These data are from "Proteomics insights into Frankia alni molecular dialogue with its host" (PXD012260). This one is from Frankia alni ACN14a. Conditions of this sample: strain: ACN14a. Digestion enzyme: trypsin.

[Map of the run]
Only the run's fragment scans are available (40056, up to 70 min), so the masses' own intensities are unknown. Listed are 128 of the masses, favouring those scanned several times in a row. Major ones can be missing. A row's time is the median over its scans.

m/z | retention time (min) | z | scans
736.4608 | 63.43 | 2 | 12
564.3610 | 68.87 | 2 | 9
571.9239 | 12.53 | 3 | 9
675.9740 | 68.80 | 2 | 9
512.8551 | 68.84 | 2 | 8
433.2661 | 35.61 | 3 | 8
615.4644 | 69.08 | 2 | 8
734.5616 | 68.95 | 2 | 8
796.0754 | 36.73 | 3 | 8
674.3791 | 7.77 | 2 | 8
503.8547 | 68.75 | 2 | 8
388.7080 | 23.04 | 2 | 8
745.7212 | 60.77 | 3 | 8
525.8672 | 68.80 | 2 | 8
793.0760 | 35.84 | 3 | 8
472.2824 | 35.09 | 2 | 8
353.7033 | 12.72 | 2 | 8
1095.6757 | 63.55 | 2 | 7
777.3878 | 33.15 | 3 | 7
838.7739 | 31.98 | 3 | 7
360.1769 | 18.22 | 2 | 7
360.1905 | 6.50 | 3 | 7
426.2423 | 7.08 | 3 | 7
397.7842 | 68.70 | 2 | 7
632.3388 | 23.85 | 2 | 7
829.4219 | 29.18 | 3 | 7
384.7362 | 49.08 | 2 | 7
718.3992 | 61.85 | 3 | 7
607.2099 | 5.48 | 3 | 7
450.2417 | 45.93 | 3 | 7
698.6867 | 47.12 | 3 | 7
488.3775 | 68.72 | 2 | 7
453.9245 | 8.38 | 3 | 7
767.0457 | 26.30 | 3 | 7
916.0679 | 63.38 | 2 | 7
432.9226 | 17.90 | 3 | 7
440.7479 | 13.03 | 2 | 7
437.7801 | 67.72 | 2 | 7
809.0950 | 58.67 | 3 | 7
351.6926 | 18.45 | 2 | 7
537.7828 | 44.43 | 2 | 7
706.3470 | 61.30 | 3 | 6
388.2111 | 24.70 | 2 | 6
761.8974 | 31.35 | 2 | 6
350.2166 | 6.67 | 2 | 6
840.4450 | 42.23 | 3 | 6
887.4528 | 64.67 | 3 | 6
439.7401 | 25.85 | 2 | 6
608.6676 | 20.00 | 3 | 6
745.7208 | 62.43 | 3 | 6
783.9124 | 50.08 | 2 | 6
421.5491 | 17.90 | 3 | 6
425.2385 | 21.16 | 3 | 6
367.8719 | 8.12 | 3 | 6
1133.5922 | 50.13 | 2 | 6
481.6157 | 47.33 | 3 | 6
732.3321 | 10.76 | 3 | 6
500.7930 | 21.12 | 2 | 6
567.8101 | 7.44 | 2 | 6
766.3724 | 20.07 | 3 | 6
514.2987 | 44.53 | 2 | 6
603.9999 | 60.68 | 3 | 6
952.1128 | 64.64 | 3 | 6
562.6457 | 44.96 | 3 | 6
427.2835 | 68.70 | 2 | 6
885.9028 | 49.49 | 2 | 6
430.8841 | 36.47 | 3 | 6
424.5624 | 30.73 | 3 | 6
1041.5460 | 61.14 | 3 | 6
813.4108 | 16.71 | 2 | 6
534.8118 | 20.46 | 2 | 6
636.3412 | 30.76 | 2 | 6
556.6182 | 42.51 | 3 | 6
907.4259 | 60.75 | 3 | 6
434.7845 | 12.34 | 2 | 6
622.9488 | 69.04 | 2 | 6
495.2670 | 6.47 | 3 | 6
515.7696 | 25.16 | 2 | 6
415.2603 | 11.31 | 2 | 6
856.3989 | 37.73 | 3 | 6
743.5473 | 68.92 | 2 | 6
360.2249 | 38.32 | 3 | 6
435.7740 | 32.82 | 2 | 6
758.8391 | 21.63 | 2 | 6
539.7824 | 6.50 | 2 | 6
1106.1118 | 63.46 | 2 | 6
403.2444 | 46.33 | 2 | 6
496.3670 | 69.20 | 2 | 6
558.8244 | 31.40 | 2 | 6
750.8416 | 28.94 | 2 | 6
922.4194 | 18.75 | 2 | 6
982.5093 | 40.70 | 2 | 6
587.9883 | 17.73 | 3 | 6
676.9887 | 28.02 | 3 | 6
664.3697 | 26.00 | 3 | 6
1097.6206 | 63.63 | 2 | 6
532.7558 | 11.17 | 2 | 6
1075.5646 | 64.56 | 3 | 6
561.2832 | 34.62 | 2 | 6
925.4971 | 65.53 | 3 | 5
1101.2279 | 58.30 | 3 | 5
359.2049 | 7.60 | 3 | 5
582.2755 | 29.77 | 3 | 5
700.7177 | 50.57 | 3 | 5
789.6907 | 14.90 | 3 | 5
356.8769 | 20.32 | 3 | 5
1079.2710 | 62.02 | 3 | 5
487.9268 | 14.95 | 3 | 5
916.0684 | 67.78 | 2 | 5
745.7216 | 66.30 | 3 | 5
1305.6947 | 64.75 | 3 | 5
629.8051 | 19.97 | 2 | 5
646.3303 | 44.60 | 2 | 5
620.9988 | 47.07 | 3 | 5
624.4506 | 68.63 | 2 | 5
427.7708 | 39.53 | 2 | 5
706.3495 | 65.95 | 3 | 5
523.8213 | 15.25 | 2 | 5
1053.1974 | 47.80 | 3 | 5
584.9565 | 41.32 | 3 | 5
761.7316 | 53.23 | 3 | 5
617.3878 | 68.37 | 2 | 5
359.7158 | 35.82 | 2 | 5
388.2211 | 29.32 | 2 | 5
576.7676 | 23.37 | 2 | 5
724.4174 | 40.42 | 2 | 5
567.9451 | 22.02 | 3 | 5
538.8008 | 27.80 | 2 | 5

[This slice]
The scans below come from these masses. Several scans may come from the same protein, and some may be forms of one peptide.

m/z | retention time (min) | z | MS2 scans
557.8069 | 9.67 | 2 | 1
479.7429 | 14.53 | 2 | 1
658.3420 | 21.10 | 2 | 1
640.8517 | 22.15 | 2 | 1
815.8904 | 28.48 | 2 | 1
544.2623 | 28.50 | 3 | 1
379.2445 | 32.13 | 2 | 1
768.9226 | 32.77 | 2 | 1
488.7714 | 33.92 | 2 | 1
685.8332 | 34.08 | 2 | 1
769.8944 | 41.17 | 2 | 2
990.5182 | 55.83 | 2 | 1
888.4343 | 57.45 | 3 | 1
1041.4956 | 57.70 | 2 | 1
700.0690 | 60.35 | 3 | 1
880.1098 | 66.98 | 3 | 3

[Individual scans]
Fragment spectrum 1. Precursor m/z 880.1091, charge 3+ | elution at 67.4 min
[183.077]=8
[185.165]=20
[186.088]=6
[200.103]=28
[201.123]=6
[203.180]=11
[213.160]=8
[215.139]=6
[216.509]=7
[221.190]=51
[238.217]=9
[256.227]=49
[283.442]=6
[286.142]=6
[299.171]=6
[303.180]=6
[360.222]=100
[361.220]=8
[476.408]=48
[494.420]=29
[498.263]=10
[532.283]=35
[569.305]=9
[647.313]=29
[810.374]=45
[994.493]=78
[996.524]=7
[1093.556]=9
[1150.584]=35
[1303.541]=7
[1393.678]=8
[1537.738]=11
Annotated peaks: nothing assigned
Proposed sequence: no peptide assigned

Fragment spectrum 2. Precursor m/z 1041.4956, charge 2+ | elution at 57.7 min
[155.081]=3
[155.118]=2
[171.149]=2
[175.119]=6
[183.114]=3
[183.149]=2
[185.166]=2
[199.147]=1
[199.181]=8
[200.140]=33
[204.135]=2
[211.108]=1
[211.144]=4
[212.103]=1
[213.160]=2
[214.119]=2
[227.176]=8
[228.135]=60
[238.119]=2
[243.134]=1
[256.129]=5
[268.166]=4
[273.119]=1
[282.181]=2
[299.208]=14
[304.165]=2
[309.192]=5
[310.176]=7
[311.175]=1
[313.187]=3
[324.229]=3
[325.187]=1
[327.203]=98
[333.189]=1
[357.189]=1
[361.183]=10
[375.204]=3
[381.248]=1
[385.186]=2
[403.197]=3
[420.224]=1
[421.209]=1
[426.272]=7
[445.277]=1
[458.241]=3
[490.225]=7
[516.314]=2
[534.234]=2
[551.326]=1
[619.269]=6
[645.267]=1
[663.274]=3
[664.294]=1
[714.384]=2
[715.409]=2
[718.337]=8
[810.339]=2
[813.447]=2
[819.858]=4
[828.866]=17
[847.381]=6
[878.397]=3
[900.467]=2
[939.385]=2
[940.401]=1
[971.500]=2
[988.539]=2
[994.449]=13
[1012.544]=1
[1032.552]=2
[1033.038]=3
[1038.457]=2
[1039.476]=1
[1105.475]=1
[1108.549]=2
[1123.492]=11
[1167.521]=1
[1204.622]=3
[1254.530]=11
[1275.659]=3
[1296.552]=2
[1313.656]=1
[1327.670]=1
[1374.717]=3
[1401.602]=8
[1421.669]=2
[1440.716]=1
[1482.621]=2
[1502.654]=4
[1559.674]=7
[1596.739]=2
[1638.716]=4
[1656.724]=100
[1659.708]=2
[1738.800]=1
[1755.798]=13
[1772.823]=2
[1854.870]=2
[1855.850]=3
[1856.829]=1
Annotated peaks: {"y1": 175.119, "y2": 304.165, "y3": 361.183, "y4": 490.225, "y5": 619.269, "y6": 718.337, "y7": 847.381, "y8": 994.449, "y9": 1123.492, "y10": 1254.530, "y11": 1401.602, "y12": 1502.654, "y13": 1559.674, "y14": 1656.724, "y14++": 828.866, "y15": 1755.798, "y15++": 878.397, "y16": 1854.870, "b2": 228.135, "b3": 327.203, "b4": 426.272, "y9-H2O": 1105.475, "y14-H2O": 1638.716, "y14-H2O++": 819.858, "b2-NH3": 211.108, "b3-H2O": 309.192, "b3-NH3": 310.176, "a2": 200.140, "a3": 299.208, "int. PG": 155.081, "int. LV-CO": 185.166, "int. LV": 213.160, "int. PGT-H2O": 238.119, "int. PGT": 256.129, "int. PGTF": 403.197}
Proposed sequence: NLVVPGTFMEFEVEEGER
Confidence in the match: near certain, 99%
Source protein: DNA binding protein (FRAAL2402, Q0RN42)

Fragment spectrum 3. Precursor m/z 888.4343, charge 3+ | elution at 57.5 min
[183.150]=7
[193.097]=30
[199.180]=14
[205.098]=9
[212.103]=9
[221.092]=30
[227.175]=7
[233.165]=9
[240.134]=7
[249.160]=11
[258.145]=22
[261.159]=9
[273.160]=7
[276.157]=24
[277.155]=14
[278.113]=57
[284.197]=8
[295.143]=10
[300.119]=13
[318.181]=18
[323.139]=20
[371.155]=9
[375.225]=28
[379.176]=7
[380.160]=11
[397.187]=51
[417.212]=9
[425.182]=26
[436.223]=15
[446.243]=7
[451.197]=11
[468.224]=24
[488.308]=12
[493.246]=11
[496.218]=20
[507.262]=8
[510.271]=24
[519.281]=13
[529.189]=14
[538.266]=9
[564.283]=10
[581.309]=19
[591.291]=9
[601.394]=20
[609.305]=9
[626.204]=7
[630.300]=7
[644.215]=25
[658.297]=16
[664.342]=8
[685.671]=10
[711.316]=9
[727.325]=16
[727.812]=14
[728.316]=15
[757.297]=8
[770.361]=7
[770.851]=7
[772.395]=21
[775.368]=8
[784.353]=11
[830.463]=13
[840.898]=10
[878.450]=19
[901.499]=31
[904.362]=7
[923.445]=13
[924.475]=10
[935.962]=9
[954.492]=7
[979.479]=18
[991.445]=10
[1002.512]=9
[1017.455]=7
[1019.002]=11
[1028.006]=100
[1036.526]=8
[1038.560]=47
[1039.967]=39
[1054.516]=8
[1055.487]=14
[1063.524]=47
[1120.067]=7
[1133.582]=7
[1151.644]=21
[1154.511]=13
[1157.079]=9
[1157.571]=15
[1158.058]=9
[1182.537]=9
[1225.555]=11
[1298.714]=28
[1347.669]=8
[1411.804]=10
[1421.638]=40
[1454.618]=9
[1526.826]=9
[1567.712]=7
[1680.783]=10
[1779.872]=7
Annotated peaks: {"y2": 276.157, "y3": 375.225, "y4": 488.308, "y5": 601.394, "y7": 830.463, "y8": 901.499, "y9": 1038.560, "y10": 1151.644, "y11": 1298.714, "y12": 1411.804, "y13": 1526.826, "y16++": 878.450, "y17++": 935.962, "y18++": 979.479, "y19++": 1028.006, "y20++": 1063.524, "y21++": 1120.067, "b2": 221.092, "b3": 278.113, "b4": 425.182, "b5": 538.266, "b6": 609.305, "y2-H2O": 258.145, "y19-H2O++": 1019.002, "y20-H2O++": 1054.516, "b6-H2O": 591.291, "a2": 193.097, "a4": 397.187, "a5": 510.271, "a6": 581.309, "int. LL-CO": 199.180, "int. GF": 205.098, "int. LL": 227.175, "int. FI-CO": 233.165, "int. FI": 261.159, "int. PSD": 300.119, "int. GFI": 318.181, "int. APSD": 371.155, "int. PSDGGD": 529.189}
Proposed sequence: GYGFIAPSDGGDDIFLHANDLLVEK
Confidence in the match: near certain, 99%
Source protein: DNA binding protein (FRAAL2402, Q0RN42)

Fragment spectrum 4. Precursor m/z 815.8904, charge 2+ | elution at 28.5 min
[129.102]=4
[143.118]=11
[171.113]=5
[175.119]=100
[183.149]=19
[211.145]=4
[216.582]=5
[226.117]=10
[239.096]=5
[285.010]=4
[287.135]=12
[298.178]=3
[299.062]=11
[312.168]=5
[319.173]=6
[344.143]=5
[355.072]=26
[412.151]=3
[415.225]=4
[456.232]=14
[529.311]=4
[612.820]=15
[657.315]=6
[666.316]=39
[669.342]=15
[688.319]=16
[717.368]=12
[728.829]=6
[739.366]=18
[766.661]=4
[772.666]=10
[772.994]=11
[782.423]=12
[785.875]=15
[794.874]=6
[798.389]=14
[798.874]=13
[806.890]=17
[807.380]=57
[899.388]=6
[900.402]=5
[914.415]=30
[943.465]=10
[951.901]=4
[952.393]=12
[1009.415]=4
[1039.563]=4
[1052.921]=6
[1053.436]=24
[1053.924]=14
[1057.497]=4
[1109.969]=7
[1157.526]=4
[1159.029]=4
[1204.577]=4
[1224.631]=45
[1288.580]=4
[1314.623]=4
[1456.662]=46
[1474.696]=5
Annotated peaks: {"y1": 175.119, "y5": 688.319, "y7": 914.415, "y11++": 666.316, "b2": 171.113, "b7": 717.368, "b9": 943.465, "b11": 1204.577, "b13": 1456.662, "b13++": 728.829, "y11-H2O++": 657.315, "a2": 143.118, "parent-H2O++": 806.890, "parent-NH3++": 807.380}
Proposed sequence: GLEGFGRPENFHDR
Confidence in the match: near certain, 99%
Source protein: Phosphotransferase (FRAAL3559, Q0RJV8)
Likely also present: GAPLSDGDRDGDC[Carbamidomethyl]VQC[Carbamidomethyl]PWHGSR/3 at m/z 814.68, with b3 226.117, y3 319.173, y4 456.232, y6 739.366

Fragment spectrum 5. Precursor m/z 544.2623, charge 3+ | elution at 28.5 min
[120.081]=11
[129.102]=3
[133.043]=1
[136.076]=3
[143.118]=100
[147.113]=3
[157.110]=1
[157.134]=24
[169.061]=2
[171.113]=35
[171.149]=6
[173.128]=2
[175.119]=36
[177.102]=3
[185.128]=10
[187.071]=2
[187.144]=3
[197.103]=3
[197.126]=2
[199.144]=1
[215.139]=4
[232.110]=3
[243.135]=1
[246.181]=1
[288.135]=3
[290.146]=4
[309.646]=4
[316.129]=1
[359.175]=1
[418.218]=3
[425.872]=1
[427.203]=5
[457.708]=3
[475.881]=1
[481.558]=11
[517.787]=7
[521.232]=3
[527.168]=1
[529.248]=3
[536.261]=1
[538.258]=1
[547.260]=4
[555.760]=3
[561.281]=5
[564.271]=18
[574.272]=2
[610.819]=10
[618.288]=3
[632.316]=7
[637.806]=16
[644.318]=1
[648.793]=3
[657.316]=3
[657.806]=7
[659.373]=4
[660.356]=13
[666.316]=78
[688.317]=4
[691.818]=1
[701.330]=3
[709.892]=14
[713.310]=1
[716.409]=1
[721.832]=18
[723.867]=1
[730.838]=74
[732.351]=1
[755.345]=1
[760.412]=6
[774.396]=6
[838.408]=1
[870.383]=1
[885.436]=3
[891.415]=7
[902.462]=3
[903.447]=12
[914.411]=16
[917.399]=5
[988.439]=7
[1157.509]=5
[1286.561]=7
The same neutral mass as scan 4, in a different charge state and at about the same time. Shared peaks include scan 4's b2, y1, y5, y7 and y11++.
Annotated peaks: {"y1": 175.119, "y2": 290.146, "y3": 427.203, "y4": 574.272, "y5": 688.317, "y7": 914.411, "y7++": 457.708, "y9++": 564.271, "y10++": 637.806, "y11++": 666.316, "y12++": 730.838, "b2": 171.113, "y1-H2O": 157.110, "y9-NH3++": 555.760, "y11-H2O++": 657.316, "y11-NH3++": 657.806, "y12-H2O++": 721.832, "a2": 143.118, "parent-H2O+++": 538.258, "int. EG-H2O": 169.061, "int. EG": 187.071, "int. LE-CO": 215.139, "int. LE": 243.135, "int. GFGR": 418.218, "immonium F": 120.081}
Proposed sequence: GLEGFGRPENFHDR
Confidence in the match: near certain, 99%
Source protein: Phosphotransferase (FRAAL3559, Q0RJV8)

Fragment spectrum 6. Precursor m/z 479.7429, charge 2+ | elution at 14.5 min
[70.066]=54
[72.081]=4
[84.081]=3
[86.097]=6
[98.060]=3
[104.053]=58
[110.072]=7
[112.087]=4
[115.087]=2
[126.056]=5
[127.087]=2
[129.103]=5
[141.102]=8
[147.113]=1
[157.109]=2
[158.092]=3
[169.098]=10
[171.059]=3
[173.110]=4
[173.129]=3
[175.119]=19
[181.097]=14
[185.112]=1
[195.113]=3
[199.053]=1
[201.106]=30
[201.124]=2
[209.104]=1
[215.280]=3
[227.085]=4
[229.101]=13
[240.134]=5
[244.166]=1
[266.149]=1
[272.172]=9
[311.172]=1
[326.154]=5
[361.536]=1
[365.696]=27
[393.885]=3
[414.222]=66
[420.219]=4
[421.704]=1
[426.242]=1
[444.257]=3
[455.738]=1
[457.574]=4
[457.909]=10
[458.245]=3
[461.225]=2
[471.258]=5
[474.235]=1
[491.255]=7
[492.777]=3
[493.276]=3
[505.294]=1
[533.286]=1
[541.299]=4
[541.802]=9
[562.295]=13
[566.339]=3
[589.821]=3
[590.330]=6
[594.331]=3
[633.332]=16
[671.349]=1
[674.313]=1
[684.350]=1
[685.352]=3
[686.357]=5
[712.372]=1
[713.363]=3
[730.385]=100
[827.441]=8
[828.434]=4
Annotated peaks: {"y1": 175.119, "y4": 420.219, "y5": 491.255, "y6": 562.295, "y7": 633.332, "y8": 730.385, "y8++": 365.696, "y9": 827.441, "y9++": 414.222, "b2": 229.101, "b3": 326.154, "y1-H2O": 157.109, "y1-NH3": 158.092, "y5-NH3": 474.235, "y8-H2O": 712.372, "y8-NH3": 713.363, "a2": 201.106, "int. PA-CO": 141.102, "int. PA": 169.098, "int. PP": 195.113, "int. PAA": 240.134, "int. PPA": 266.149, "int. PAAA": 311.172, "immonium P": 70.066, "immonium M": 104.053, "immonium R-NH3": 112.087}
Proposed sequence: MPPAAASASR
Confidence in the match: near certain, 99%
Source protein: Phosphotransferase (FRAAL3559, Q0RJV8)

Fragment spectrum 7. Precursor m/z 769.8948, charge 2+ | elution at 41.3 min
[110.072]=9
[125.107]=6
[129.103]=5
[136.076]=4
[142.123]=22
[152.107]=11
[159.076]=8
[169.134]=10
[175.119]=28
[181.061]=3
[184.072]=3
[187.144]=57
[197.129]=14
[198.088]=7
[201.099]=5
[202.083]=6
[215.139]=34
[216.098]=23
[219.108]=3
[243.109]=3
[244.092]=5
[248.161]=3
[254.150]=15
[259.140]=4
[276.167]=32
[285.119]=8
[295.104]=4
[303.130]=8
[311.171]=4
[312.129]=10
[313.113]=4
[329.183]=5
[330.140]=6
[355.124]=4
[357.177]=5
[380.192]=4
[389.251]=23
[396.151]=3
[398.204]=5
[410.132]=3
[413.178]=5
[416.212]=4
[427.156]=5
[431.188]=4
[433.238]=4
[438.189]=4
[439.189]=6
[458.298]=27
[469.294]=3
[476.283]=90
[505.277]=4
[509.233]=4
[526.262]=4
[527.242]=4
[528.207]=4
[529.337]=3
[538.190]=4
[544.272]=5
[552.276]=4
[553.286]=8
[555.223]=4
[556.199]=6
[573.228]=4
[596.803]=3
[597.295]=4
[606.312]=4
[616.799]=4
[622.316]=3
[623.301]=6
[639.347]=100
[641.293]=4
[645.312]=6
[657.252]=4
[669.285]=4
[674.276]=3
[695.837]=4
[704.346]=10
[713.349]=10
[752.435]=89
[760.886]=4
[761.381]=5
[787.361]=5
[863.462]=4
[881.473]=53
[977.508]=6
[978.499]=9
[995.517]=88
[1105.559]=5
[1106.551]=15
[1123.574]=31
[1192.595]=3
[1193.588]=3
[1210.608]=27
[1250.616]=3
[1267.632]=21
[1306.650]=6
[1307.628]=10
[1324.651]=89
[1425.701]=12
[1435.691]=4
Annotated peaks: {"y1": 175.119, "y2": 276.167, "y3": 389.251, "y4": 476.283, "y5": 639.347, "y6": 752.435, "y7": 881.473, "y8": 995.517, "y9": 1123.574, "y10": 1210.608, "y11": 1267.632, "y12": 1324.651, "y13": 1425.701, "y13++": 713.349, "b2": 215.139, "b4": 329.183, "b5": 416.212, "b6": 544.272, "b8": 787.361, "y2-NH3": 259.140, "y5-NH3": 622.316, "y7-H2O": 863.462, "y8-H2O": 977.508, "y8-NH3": 978.499, "y9-H2O": 1105.559, "y9-NH3": 1106.551, "y9-H2O++": 553.286, "y10-H2O": 1192.595, "y10-NH3": 1193.588, "y10-H2O++": 596.803, "y10-NH3++": 597.295, "y12-H2O": 1306.650, "y12-NH3": 1307.628, "y13-H2O++": 704.346, "b2-H2O": 197.129, "b3-H2O": 254.150, "b4-H2O": 311.171, "b5-H2O": 398.204, "b6-H2O": 526.262, "b6-NH3": 527.242, "b7-NH3": 641.293, "a2": 187.144, "parent-H2O++": 760.886, "parent-NH3++": 761.381, "int. TG": 159.076, "int. GGS-H2O": 184.072, "int. SQ-H2O": 198.088, "int. GGS": 202.083, "int. SQ": 216.098, "int. QN": 243.109, "int. NE": 244.092, "int. TGGS": 303.130, "int. SQN-H2O": 312.129, "int. SQN": 330.140, "int. NEL": 357.177, "immonium Y": 136.076}
Proposed sequence: LTGGSQNELYSLTR
Confidence in the match: near certain, 99%
Source protein: Phosphotransferase (FRAAL3559, Q0RJV8)

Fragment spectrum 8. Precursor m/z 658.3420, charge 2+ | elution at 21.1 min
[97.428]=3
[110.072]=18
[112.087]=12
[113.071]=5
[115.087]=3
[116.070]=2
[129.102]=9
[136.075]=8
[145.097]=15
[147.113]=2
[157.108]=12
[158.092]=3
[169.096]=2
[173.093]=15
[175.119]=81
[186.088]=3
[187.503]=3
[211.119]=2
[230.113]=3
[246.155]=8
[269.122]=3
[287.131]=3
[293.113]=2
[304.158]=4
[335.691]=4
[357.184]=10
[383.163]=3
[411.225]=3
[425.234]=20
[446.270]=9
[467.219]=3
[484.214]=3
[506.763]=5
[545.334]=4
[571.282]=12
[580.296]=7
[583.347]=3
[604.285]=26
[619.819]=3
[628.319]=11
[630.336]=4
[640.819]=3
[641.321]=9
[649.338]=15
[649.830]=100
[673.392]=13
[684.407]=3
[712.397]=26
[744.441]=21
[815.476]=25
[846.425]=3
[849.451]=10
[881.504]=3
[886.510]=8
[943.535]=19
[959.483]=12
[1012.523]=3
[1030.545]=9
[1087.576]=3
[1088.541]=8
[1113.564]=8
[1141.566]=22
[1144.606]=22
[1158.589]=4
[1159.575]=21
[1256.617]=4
Annotated peaks: {"y1": 175.119, "y2": 304.158, "y3": 467.219, "y4": 604.285, "y6": 846.425, "y7": 959.483, "y8": 1088.541, "y9": 1159.575, "y9++": 580.296, "b3": 357.184, "b5": 583.347, "b6": 712.397, "b7": 849.451, "b7++": 425.234, "b8": 1012.523, "b8++": 506.763, "b9": 1141.566, "b9++": 571.282, "y1-H2O": 157.108, "y1-NH3": 158.092, "y2-NH3": 287.131, "b2-NH3": 211.119, "a6": 684.407, "a9": 1113.564, "parent-H2O++": 649.338, "parent-NH3++": 649.830, "int. YE": 293.113, "immonium H": 110.072, "immonium R-NH3": 112.087, "immonium Y": 136.075}
Proposed sequence: RAELLEHYER
Confidence in the match: near certain, 99%
Source protein: Phosphotransferase (FRAAL3559, Q0RJV8)
Likely also present: TAGGSGAAAQVTVAR/2 at m/z 658.85, with b2 173.093, b3 230.113, y2 246.155, y4 446.270, y7 744.441, y8 815.476, y9 886.510, y10 943.535, y13 1144.606

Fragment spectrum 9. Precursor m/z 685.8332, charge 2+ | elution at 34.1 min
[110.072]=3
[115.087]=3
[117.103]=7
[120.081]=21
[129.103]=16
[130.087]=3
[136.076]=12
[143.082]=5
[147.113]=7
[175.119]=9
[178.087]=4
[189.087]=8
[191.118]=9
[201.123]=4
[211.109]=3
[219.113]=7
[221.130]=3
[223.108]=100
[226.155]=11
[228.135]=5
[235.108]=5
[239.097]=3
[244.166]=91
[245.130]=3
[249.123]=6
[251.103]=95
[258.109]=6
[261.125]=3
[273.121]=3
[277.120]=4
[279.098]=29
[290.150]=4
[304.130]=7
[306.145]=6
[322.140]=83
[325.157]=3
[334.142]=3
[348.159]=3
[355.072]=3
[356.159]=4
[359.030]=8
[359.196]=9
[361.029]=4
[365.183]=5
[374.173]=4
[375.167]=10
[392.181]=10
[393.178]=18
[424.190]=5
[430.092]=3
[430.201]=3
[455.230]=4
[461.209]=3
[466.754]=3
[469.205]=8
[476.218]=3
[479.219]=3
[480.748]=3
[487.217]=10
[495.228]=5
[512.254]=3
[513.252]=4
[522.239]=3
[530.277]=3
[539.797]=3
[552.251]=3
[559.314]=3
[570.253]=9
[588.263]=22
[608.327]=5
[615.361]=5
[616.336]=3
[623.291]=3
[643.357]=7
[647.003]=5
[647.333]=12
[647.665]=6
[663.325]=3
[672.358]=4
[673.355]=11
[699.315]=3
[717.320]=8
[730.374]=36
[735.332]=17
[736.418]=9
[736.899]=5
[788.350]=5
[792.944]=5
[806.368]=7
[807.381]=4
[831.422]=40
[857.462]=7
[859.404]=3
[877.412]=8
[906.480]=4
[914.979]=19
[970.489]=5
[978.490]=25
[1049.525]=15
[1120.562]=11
Annotated peaks: {"y1": 147.113, "y2": 244.166, "y3": 359.196, "y5": 559.314, "y6": 616.336, "y7": 673.355, "y8": 730.374, "y9": 831.422, "y10": 978.490, "y11": 1049.525, "y12": 1120.562, "b2": 251.103, "b3": 322.140, "b4": 393.178, "y1-H2O": 129.103, "y1-NH3": 130.087, "y2-H2O": 226.155, "y10-H2O++": 480.748, "b3-H2O": 304.130, "b4-H2O": 375.167, "b5-H2O": 522.239, "b6-H2O": 623.291, "a2": 223.108, "a4": 365.183, "int. AA-CO": 115.087, "int. AA": 143.082, "int. AF-CO": 191.118, "int. TV": 201.123, "int. AF": 219.113, "int. FT-CO": 221.130, "int. YA": 235.108, "int. FT": 249.123, "int. TGGG": 273.121, "int. AAF": 290.150, "int. YAA": 306.145, "immonium F": 120.081, "immonium Y": 136.076}
Proposed sequence: SYAAFTGGGTVDPK
Confidence in the match: near certain, 99%
Source protein: Phosphotransferase (FRAAL3559, Q0RJV8)

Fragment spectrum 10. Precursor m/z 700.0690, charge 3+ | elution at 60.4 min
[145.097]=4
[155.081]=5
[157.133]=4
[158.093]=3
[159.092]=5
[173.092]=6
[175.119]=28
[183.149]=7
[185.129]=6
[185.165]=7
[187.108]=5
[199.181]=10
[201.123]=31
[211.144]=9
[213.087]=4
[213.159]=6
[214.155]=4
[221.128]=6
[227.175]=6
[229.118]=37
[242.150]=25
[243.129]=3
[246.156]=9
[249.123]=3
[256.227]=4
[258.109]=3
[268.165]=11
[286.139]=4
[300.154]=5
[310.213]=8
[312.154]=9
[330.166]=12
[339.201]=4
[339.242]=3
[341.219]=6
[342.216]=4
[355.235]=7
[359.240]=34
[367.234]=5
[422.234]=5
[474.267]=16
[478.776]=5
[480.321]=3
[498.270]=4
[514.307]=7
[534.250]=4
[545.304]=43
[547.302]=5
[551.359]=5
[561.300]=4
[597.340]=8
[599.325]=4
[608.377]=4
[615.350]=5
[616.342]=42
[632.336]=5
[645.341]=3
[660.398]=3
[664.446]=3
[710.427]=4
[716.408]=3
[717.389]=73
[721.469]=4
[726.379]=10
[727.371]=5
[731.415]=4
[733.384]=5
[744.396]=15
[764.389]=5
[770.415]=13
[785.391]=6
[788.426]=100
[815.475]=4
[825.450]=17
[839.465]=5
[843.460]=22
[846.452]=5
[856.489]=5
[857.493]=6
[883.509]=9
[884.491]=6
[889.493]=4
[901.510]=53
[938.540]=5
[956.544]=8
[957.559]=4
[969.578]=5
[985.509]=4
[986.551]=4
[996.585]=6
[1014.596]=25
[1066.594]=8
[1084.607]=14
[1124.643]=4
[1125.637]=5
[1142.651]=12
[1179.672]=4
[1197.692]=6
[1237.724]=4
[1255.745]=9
Annotated peaks: {"y1": 175.119, "y2": 246.156, "y3": 359.240, "y4": 474.267, "y5": 545.304, "y6": 616.342, "y7": 717.389, "y8": 788.426, "y9": 901.510, "y10": 1014.596, "y11": 1142.651, "y12": 1255.745, "b2": 229.118, "b3": 330.166, "b5": 534.250, "b7": 744.396, "b8": 843.460, "b9": 956.544, "b10": 1084.607, "b11": 1197.692, "y1-NH3": 158.093, "y3-NH3": 342.216, "y8-H2O": 770.415, "y9-NH3": 884.491, "y10-H2O": 996.585, "y11-H2O": 1124.643, "y11-NH3": 1125.637, "y12-H2O": 1237.724, "b3-H2O": 312.154, "b7-H2O": 726.379, "b8-H2O": 825.450, "b9-H2O": 938.540, "b10-H2O": 1066.594, "b11-H2O": 1179.672, "a2": 201.123, "int. AT-CO": 145.097, "int. GP": 155.081, "int. LA-CO": 157.133, "int. AT": 173.092, "int. PL-CO": 183.149, "int. LA": 185.129, "int. LV-CO": 185.165, "int. LL-CO": 199.181, "int. PL": 211.144, "int. LV": 213.159, "int. LQ-CO": 214.155, "int. TF-CO": 221.128, "int. LL": 227.175, "int. LQ": 242.150, "int. TF": 249.123, "int. AAD": 258.109, "int. GPL": 268.165, "int. ADL": 300.154, "int. PLV": 310.213, "int. VLQ": 341.219, "int. LQL": 355.235, "int. GPLV": 367.234, "int. PLVLQ": 551.359}
Proposed sequence: VETFGPLVLQLLATAADLAR
Confidence in the match: near certain, 99%
Source protein: Phosphotransferase (FRAAL3559, Q0RJV8)

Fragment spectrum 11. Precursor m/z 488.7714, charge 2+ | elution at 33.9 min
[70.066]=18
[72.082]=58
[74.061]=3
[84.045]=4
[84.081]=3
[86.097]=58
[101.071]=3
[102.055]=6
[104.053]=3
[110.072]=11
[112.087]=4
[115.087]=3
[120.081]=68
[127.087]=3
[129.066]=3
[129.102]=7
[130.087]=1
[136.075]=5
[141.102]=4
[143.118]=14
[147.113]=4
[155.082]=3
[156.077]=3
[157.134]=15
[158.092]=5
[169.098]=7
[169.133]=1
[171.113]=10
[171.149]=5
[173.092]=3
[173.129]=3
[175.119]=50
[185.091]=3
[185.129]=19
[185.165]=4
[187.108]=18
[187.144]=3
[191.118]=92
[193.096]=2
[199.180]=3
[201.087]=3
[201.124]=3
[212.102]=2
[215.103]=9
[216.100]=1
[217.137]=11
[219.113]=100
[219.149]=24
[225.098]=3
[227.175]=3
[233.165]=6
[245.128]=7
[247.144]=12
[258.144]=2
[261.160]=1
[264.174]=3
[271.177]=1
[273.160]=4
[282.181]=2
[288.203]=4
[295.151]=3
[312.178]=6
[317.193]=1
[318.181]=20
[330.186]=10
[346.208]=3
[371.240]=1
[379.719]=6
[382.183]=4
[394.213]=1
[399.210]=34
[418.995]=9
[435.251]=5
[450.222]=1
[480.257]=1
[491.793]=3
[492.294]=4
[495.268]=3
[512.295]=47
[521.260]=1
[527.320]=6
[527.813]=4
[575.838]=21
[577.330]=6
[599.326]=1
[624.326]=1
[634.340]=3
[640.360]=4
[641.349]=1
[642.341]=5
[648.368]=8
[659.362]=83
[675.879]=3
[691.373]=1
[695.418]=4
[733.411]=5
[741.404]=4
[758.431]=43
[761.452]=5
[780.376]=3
Annotated peaks: {"y1": 175.119, "y2": 312.178, "y3": 399.210, "y4": 512.295, "y5": 659.362, "y5++": 330.186, "y6": 758.431, "y6++": 379.719, "b2": 219.113, "b3": 318.181, "y1-NH3": 158.092, "y2-NH3": 295.151, "y3-NH3": 382.183, "y4-NH3": 495.268, "y5-H2O": 641.349, "y5-NH3": 642.341, "y6-NH3": 741.404, "a2": 191.118, "parent-NH3++": 480.257, "int. IS-CO": 173.129, "int. IS": 201.124, "int. FV-CO": 219.149, "int. SH": 225.098, "int. FI-CO": 233.165, "int. FV": 247.144, "int. FI": 261.160, "int. FVF": 394.213, "immonium V": 72.082, "immonium L/I": 86.097, "immonium H": 110.072, "immonium R-NH3": 112.087, "immonium F": 120.081}
Proposed sequence: AFVFISHR
Confidence in the match: near certain, 99%
Source protein: TIR domain-containing protein (FRAAL0107, Q0RUF2)

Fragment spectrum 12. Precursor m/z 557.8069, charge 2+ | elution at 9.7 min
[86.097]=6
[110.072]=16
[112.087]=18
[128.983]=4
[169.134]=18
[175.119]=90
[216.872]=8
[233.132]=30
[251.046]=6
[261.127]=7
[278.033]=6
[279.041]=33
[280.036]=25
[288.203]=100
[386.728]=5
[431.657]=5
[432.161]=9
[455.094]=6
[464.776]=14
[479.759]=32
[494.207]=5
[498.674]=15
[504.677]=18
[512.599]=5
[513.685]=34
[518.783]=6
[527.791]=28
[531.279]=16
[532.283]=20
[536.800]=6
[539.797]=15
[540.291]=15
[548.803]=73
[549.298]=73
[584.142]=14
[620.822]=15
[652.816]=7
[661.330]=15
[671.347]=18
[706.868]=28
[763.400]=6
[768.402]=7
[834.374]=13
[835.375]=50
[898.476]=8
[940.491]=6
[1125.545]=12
Annotated peaks: nothing assigned
Proposed sequence: none found

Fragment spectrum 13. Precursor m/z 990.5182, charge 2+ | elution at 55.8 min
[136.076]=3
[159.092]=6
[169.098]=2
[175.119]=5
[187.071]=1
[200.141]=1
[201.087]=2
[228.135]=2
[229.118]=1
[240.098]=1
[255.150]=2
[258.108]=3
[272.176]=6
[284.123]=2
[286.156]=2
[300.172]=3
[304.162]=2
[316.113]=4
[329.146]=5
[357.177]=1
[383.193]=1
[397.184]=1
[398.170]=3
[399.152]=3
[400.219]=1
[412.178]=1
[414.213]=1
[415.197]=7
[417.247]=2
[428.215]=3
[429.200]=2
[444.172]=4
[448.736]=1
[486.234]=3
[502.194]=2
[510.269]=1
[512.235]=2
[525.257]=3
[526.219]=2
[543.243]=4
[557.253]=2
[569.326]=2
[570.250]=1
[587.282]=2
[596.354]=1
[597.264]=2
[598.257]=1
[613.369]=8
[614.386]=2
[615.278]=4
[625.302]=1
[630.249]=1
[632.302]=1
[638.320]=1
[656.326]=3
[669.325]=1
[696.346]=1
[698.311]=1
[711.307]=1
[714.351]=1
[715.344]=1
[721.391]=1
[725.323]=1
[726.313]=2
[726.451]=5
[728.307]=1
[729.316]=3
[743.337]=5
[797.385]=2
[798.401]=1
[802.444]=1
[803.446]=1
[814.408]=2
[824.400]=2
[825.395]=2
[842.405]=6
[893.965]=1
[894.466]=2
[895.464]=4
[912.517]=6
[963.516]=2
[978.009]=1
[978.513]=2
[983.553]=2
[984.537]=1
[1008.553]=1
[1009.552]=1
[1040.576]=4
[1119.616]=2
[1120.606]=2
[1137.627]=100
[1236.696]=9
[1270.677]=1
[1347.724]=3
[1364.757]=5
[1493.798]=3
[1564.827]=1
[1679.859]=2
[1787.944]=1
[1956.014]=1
Annotated peaks: {"y1": 175.119, "y2": 304.162, "y3": 417.247, "y5": 613.369, "y6": 726.451, "y8": 912.517, "y9": 983.553, "y10": 1040.576, "y11": 1137.627, "y12": 1236.696, "y13": 1364.757, "y14": 1493.798, "y15": 1564.827, "y16": 1679.859, "b2": 300.172, "b3": 415.197, "b4": 486.234, "b5": 615.278, "b6": 743.337, "b7": 842.405, "y3-NH3": 400.219, "y11-H2O": 1119.616, "y11-NH3": 1120.606, "y13-NH3": 1347.724, "b3-H2O": 397.184, "b5-H2O": 597.264, "b6-H2O": 725.323, "b6-NH3": 726.313, "b7-H2O": 824.400, "a2": 272.176, "a5": 587.282, "a6": 715.344, "a7": 814.408, "int. DA": 187.071, "int. QV-CO": 200.141, "int. AE": 201.087, "int. QV": 228.135, "int. LD": 229.118, "int. EQ-H2O": 240.098, "int. EQ": 258.108, "int. DAE": 316.113, "int. AEQ": 329.146, "int. EQV": 357.177, "int. AEQV": 428.215, "int. LDAE": 429.200, "int. DAEQ": 444.172, "immonium W": 159.092}
Proposed sequence: WLDAEQVPGAGELPVIER isolated at M+1
Confidence in the match: near certain, 99%
Source protein: Phosphotransferase (FRAAL3559, Q0RJV8)

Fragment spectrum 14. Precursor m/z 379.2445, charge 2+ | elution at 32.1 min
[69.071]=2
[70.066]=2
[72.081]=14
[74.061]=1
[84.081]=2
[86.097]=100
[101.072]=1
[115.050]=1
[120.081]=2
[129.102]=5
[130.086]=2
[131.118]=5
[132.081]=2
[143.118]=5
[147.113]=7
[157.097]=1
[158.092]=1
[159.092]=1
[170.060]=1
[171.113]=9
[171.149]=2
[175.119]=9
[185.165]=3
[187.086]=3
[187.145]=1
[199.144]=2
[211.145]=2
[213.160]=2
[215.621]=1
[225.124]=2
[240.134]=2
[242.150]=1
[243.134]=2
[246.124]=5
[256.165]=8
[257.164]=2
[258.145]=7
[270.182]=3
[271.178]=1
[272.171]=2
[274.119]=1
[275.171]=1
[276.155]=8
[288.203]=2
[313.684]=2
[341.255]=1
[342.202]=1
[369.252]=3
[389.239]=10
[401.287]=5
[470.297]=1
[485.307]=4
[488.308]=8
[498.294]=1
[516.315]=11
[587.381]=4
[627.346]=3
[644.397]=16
Annotated peaks: {"y1": 147.113, "y2": 276.155, "y3": 389.239, "y4": 488.308, "y5": 587.381, "y6": 644.397, "b2": 171.113, "b3": 270.182, "b4": 369.252, "y1-H2O": 129.102, "y1-NH3": 130.086, "y2-H2O": 258.145, "y4-H2O": 470.297, "a2": 143.118, "a4": 341.255, "int. GV": 157.097, "int. VV-CO": 171.149, "int. VL-CO": 185.165, "int. VV": 199.144, "int. VL": 213.160, "int. LE-H2O": 225.124, "int. LE": 243.134, "int. GVV": 256.165, "int. VLE": 342.202, "immonium V": 72.081, "immonium K-NH3": 84.081, "immonium L/I": 86.097}
Proposed sequence: LGVVLEK
Confidence in the match: near certain, 99%
Source protein: Phosphotransferase (FRAAL3559, Q0RJV8)

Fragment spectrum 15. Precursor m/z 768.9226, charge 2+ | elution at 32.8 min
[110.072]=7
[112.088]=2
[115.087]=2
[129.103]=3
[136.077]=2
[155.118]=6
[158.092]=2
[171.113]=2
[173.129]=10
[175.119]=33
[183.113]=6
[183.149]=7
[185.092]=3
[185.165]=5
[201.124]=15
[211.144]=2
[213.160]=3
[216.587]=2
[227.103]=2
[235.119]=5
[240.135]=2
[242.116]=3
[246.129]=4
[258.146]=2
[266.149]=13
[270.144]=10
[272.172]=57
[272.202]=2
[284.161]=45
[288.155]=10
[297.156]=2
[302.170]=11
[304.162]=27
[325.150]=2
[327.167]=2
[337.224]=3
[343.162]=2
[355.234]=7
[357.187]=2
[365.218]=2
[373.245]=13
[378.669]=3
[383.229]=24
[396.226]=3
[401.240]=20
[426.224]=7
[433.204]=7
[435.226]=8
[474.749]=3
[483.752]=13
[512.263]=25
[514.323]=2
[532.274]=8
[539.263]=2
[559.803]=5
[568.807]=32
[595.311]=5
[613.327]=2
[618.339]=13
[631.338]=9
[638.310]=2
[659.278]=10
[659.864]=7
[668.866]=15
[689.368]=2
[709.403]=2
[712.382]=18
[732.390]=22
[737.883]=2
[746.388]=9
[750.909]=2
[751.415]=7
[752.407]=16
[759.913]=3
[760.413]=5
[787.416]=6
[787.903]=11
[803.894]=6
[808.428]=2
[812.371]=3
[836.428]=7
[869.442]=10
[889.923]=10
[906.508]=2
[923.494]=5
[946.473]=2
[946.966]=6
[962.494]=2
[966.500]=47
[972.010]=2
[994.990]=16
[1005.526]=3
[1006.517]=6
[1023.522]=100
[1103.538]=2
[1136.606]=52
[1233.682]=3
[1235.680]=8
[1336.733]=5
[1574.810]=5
Annotated peaks: {"y1": 175.119, "y2": 304.162, "y3": 433.204, "y4": 532.274, "y5": 631.338, "y6": 732.390, "y7": 869.442, "y7++": 435.226, "y8": 966.500, "y8++": 483.752, "y9": 1023.522, "y9++": 512.263, "y10": 1136.606, "y10++": 568.807, "y11": 1235.680, "y11++": 618.339, "y12": 1336.733, "y12++": 668.866, "y13++": 712.382, "b2": 201.124, "b3": 302.170, "b4": 401.240, "b5": 514.323, "b9": 906.508, "b12": 1233.682, "y1-NH3": 158.092, "y5-H2O": 613.327, "y7-H2O++": 426.224, "y8-H2O++": 474.749, "y10-H2O++": 559.803, "y12-H2O++": 659.864, "b2-H2O": 183.113, "b3-H2O": 284.161, "b4-H2O": 383.229, "a2": 173.129, "a4": 373.245, "parent-H2O++": 759.913, "parent-NH3++": 760.413, "int. LG": 171.113, "int. VL-CO": 185.165, "int. VL": 213.160, "int. PH": 235.119, "int. STV-H2O": 270.144, "int. STV": 288.155, "immonium H": 110.072, "immonium R-NH3": 112.088}
Proposed sequence: ISTVLGPHTVVEER
Confidence in the match: near certain, 99%
Source protein: Hemerythrin-like domain-containing protein (FRAAL6503, Q0RBQ8)

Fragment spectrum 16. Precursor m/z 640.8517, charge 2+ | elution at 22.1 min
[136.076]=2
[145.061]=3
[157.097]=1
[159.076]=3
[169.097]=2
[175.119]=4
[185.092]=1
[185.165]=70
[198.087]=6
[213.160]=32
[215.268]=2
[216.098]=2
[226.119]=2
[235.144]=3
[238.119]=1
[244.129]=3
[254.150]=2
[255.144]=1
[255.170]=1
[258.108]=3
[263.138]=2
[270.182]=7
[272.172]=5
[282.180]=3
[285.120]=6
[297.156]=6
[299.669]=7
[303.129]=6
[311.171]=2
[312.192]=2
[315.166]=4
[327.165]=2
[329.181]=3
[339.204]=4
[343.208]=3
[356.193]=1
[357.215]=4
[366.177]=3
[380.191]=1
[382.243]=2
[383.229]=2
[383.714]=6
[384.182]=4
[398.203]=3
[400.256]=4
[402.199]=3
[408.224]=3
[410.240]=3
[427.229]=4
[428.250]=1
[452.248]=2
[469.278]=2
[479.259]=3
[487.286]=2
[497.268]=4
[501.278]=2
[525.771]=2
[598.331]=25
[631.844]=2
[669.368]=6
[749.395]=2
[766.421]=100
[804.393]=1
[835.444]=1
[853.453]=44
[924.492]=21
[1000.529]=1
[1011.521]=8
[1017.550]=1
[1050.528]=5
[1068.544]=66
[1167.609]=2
Annotated peaks: {"y1": 175.119, "y2": 272.172, "y3": 343.208, "y5": 501.278, "y6": 598.331, "y7": 669.368, "y8": 766.421, "y8++": 383.714, "y9": 853.453, "y9++": 427.229, "y10": 924.492, "y11": 1011.521, "y12": 1068.544, "y13": 1167.609, "b2": 213.160, "b3": 270.182, "b4": 357.215, "b5": 428.250, "y2-NH3": 255.144, "y8-NH3": 749.395, "y9-H2O": 835.444, "y12-H2O": 1050.528, "y12-H2O++": 525.771, "b4-H2O": 339.204, "b5-H2O": 410.240, "b6-H2O": 497.268, "a2": 185.165, "a5": 400.256, "parent-H2O++": 631.844, "int. GS": 145.061, "int. VG": 157.097, "int. SA": 159.076, "int. PA": 169.097, "int. SP": 185.092, "int. GSA-H2O": 198.087, "int. GSA": 216.098, "int. VGS-H2O": 226.119, "int. VGS": 244.129, "int. GSAS": 303.129, "int. VGSA": 315.166, "int. ASPA": 327.165}
Proposed sequence: IVGSASPAPSAAPR
Confidence in the match: near certain, 99%
Source protein: DNA binding protein (FRAAL2402, Q0RN42)

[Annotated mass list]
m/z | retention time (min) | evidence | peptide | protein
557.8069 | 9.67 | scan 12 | not assigned | -
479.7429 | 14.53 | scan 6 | MPPAAASASR | Phosphotransferase (Q0RJV8)
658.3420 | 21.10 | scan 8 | RAELLEHYER | Phosphotransferase (Q0RJV8)
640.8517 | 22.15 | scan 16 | IVGSASPAPSAAPR | DNA binding protein (Q0RN42)
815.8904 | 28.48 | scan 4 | GLEGFGRPENFHDR | Phosphotransferase (Q0RJV8)
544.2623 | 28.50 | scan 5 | GLEGFGRPENFHDR | Phosphotransferase (Q0RJV8)
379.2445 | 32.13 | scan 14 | LGVVLEK | Phosphotransferase (Q0RJV8)
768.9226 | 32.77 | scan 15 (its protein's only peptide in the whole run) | ISTVLGPHTVVEER | Hemerythrin-like domain-containing protein (Q0RBQ8) (rests on one peptide)
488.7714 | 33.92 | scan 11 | AFVFISHR | TIR domain-containing protein (Q0RUF2)
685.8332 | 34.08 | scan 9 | SYAAFTGGGTVDPK | Phosphotransferase (Q0RJV8)
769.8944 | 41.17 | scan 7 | LTGGSQNELYSLTR | Phosphotransferase (Q0RJV8)
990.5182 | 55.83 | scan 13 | WLDAEQVPGAGELPVIER isolated at M+1 | Phosphotransferase (Q0RJV8)
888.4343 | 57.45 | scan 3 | GYGFIAPSDGGDDIFLHANDLLVEK | DNA binding protein (Q0RN42)
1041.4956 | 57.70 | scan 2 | NLVVPGTFMEFEVEEGER | DNA binding protein (Q0RN42)
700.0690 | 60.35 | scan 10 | VETFGPLVLQLLATAADLAR | Phosphotransferase (Q0RJV8)
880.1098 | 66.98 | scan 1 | not assigned | -

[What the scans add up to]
- Scans 2, 3 and 16: 3 peptides of DNA binding protein (FRAAL2402, Q0RN42). These scans cover residues 14-56 and 65-78 of its 137 residues.
- Scans 4, 5, 6, 7, 8, 9, 10, 13 and 14: 8 peptides of Phosphotransferase (FRAAL3559, Q0RJV8). These scans cover residues 22-53, 62-71, 158-171, 275-284 and 304-344 of its 351 residues.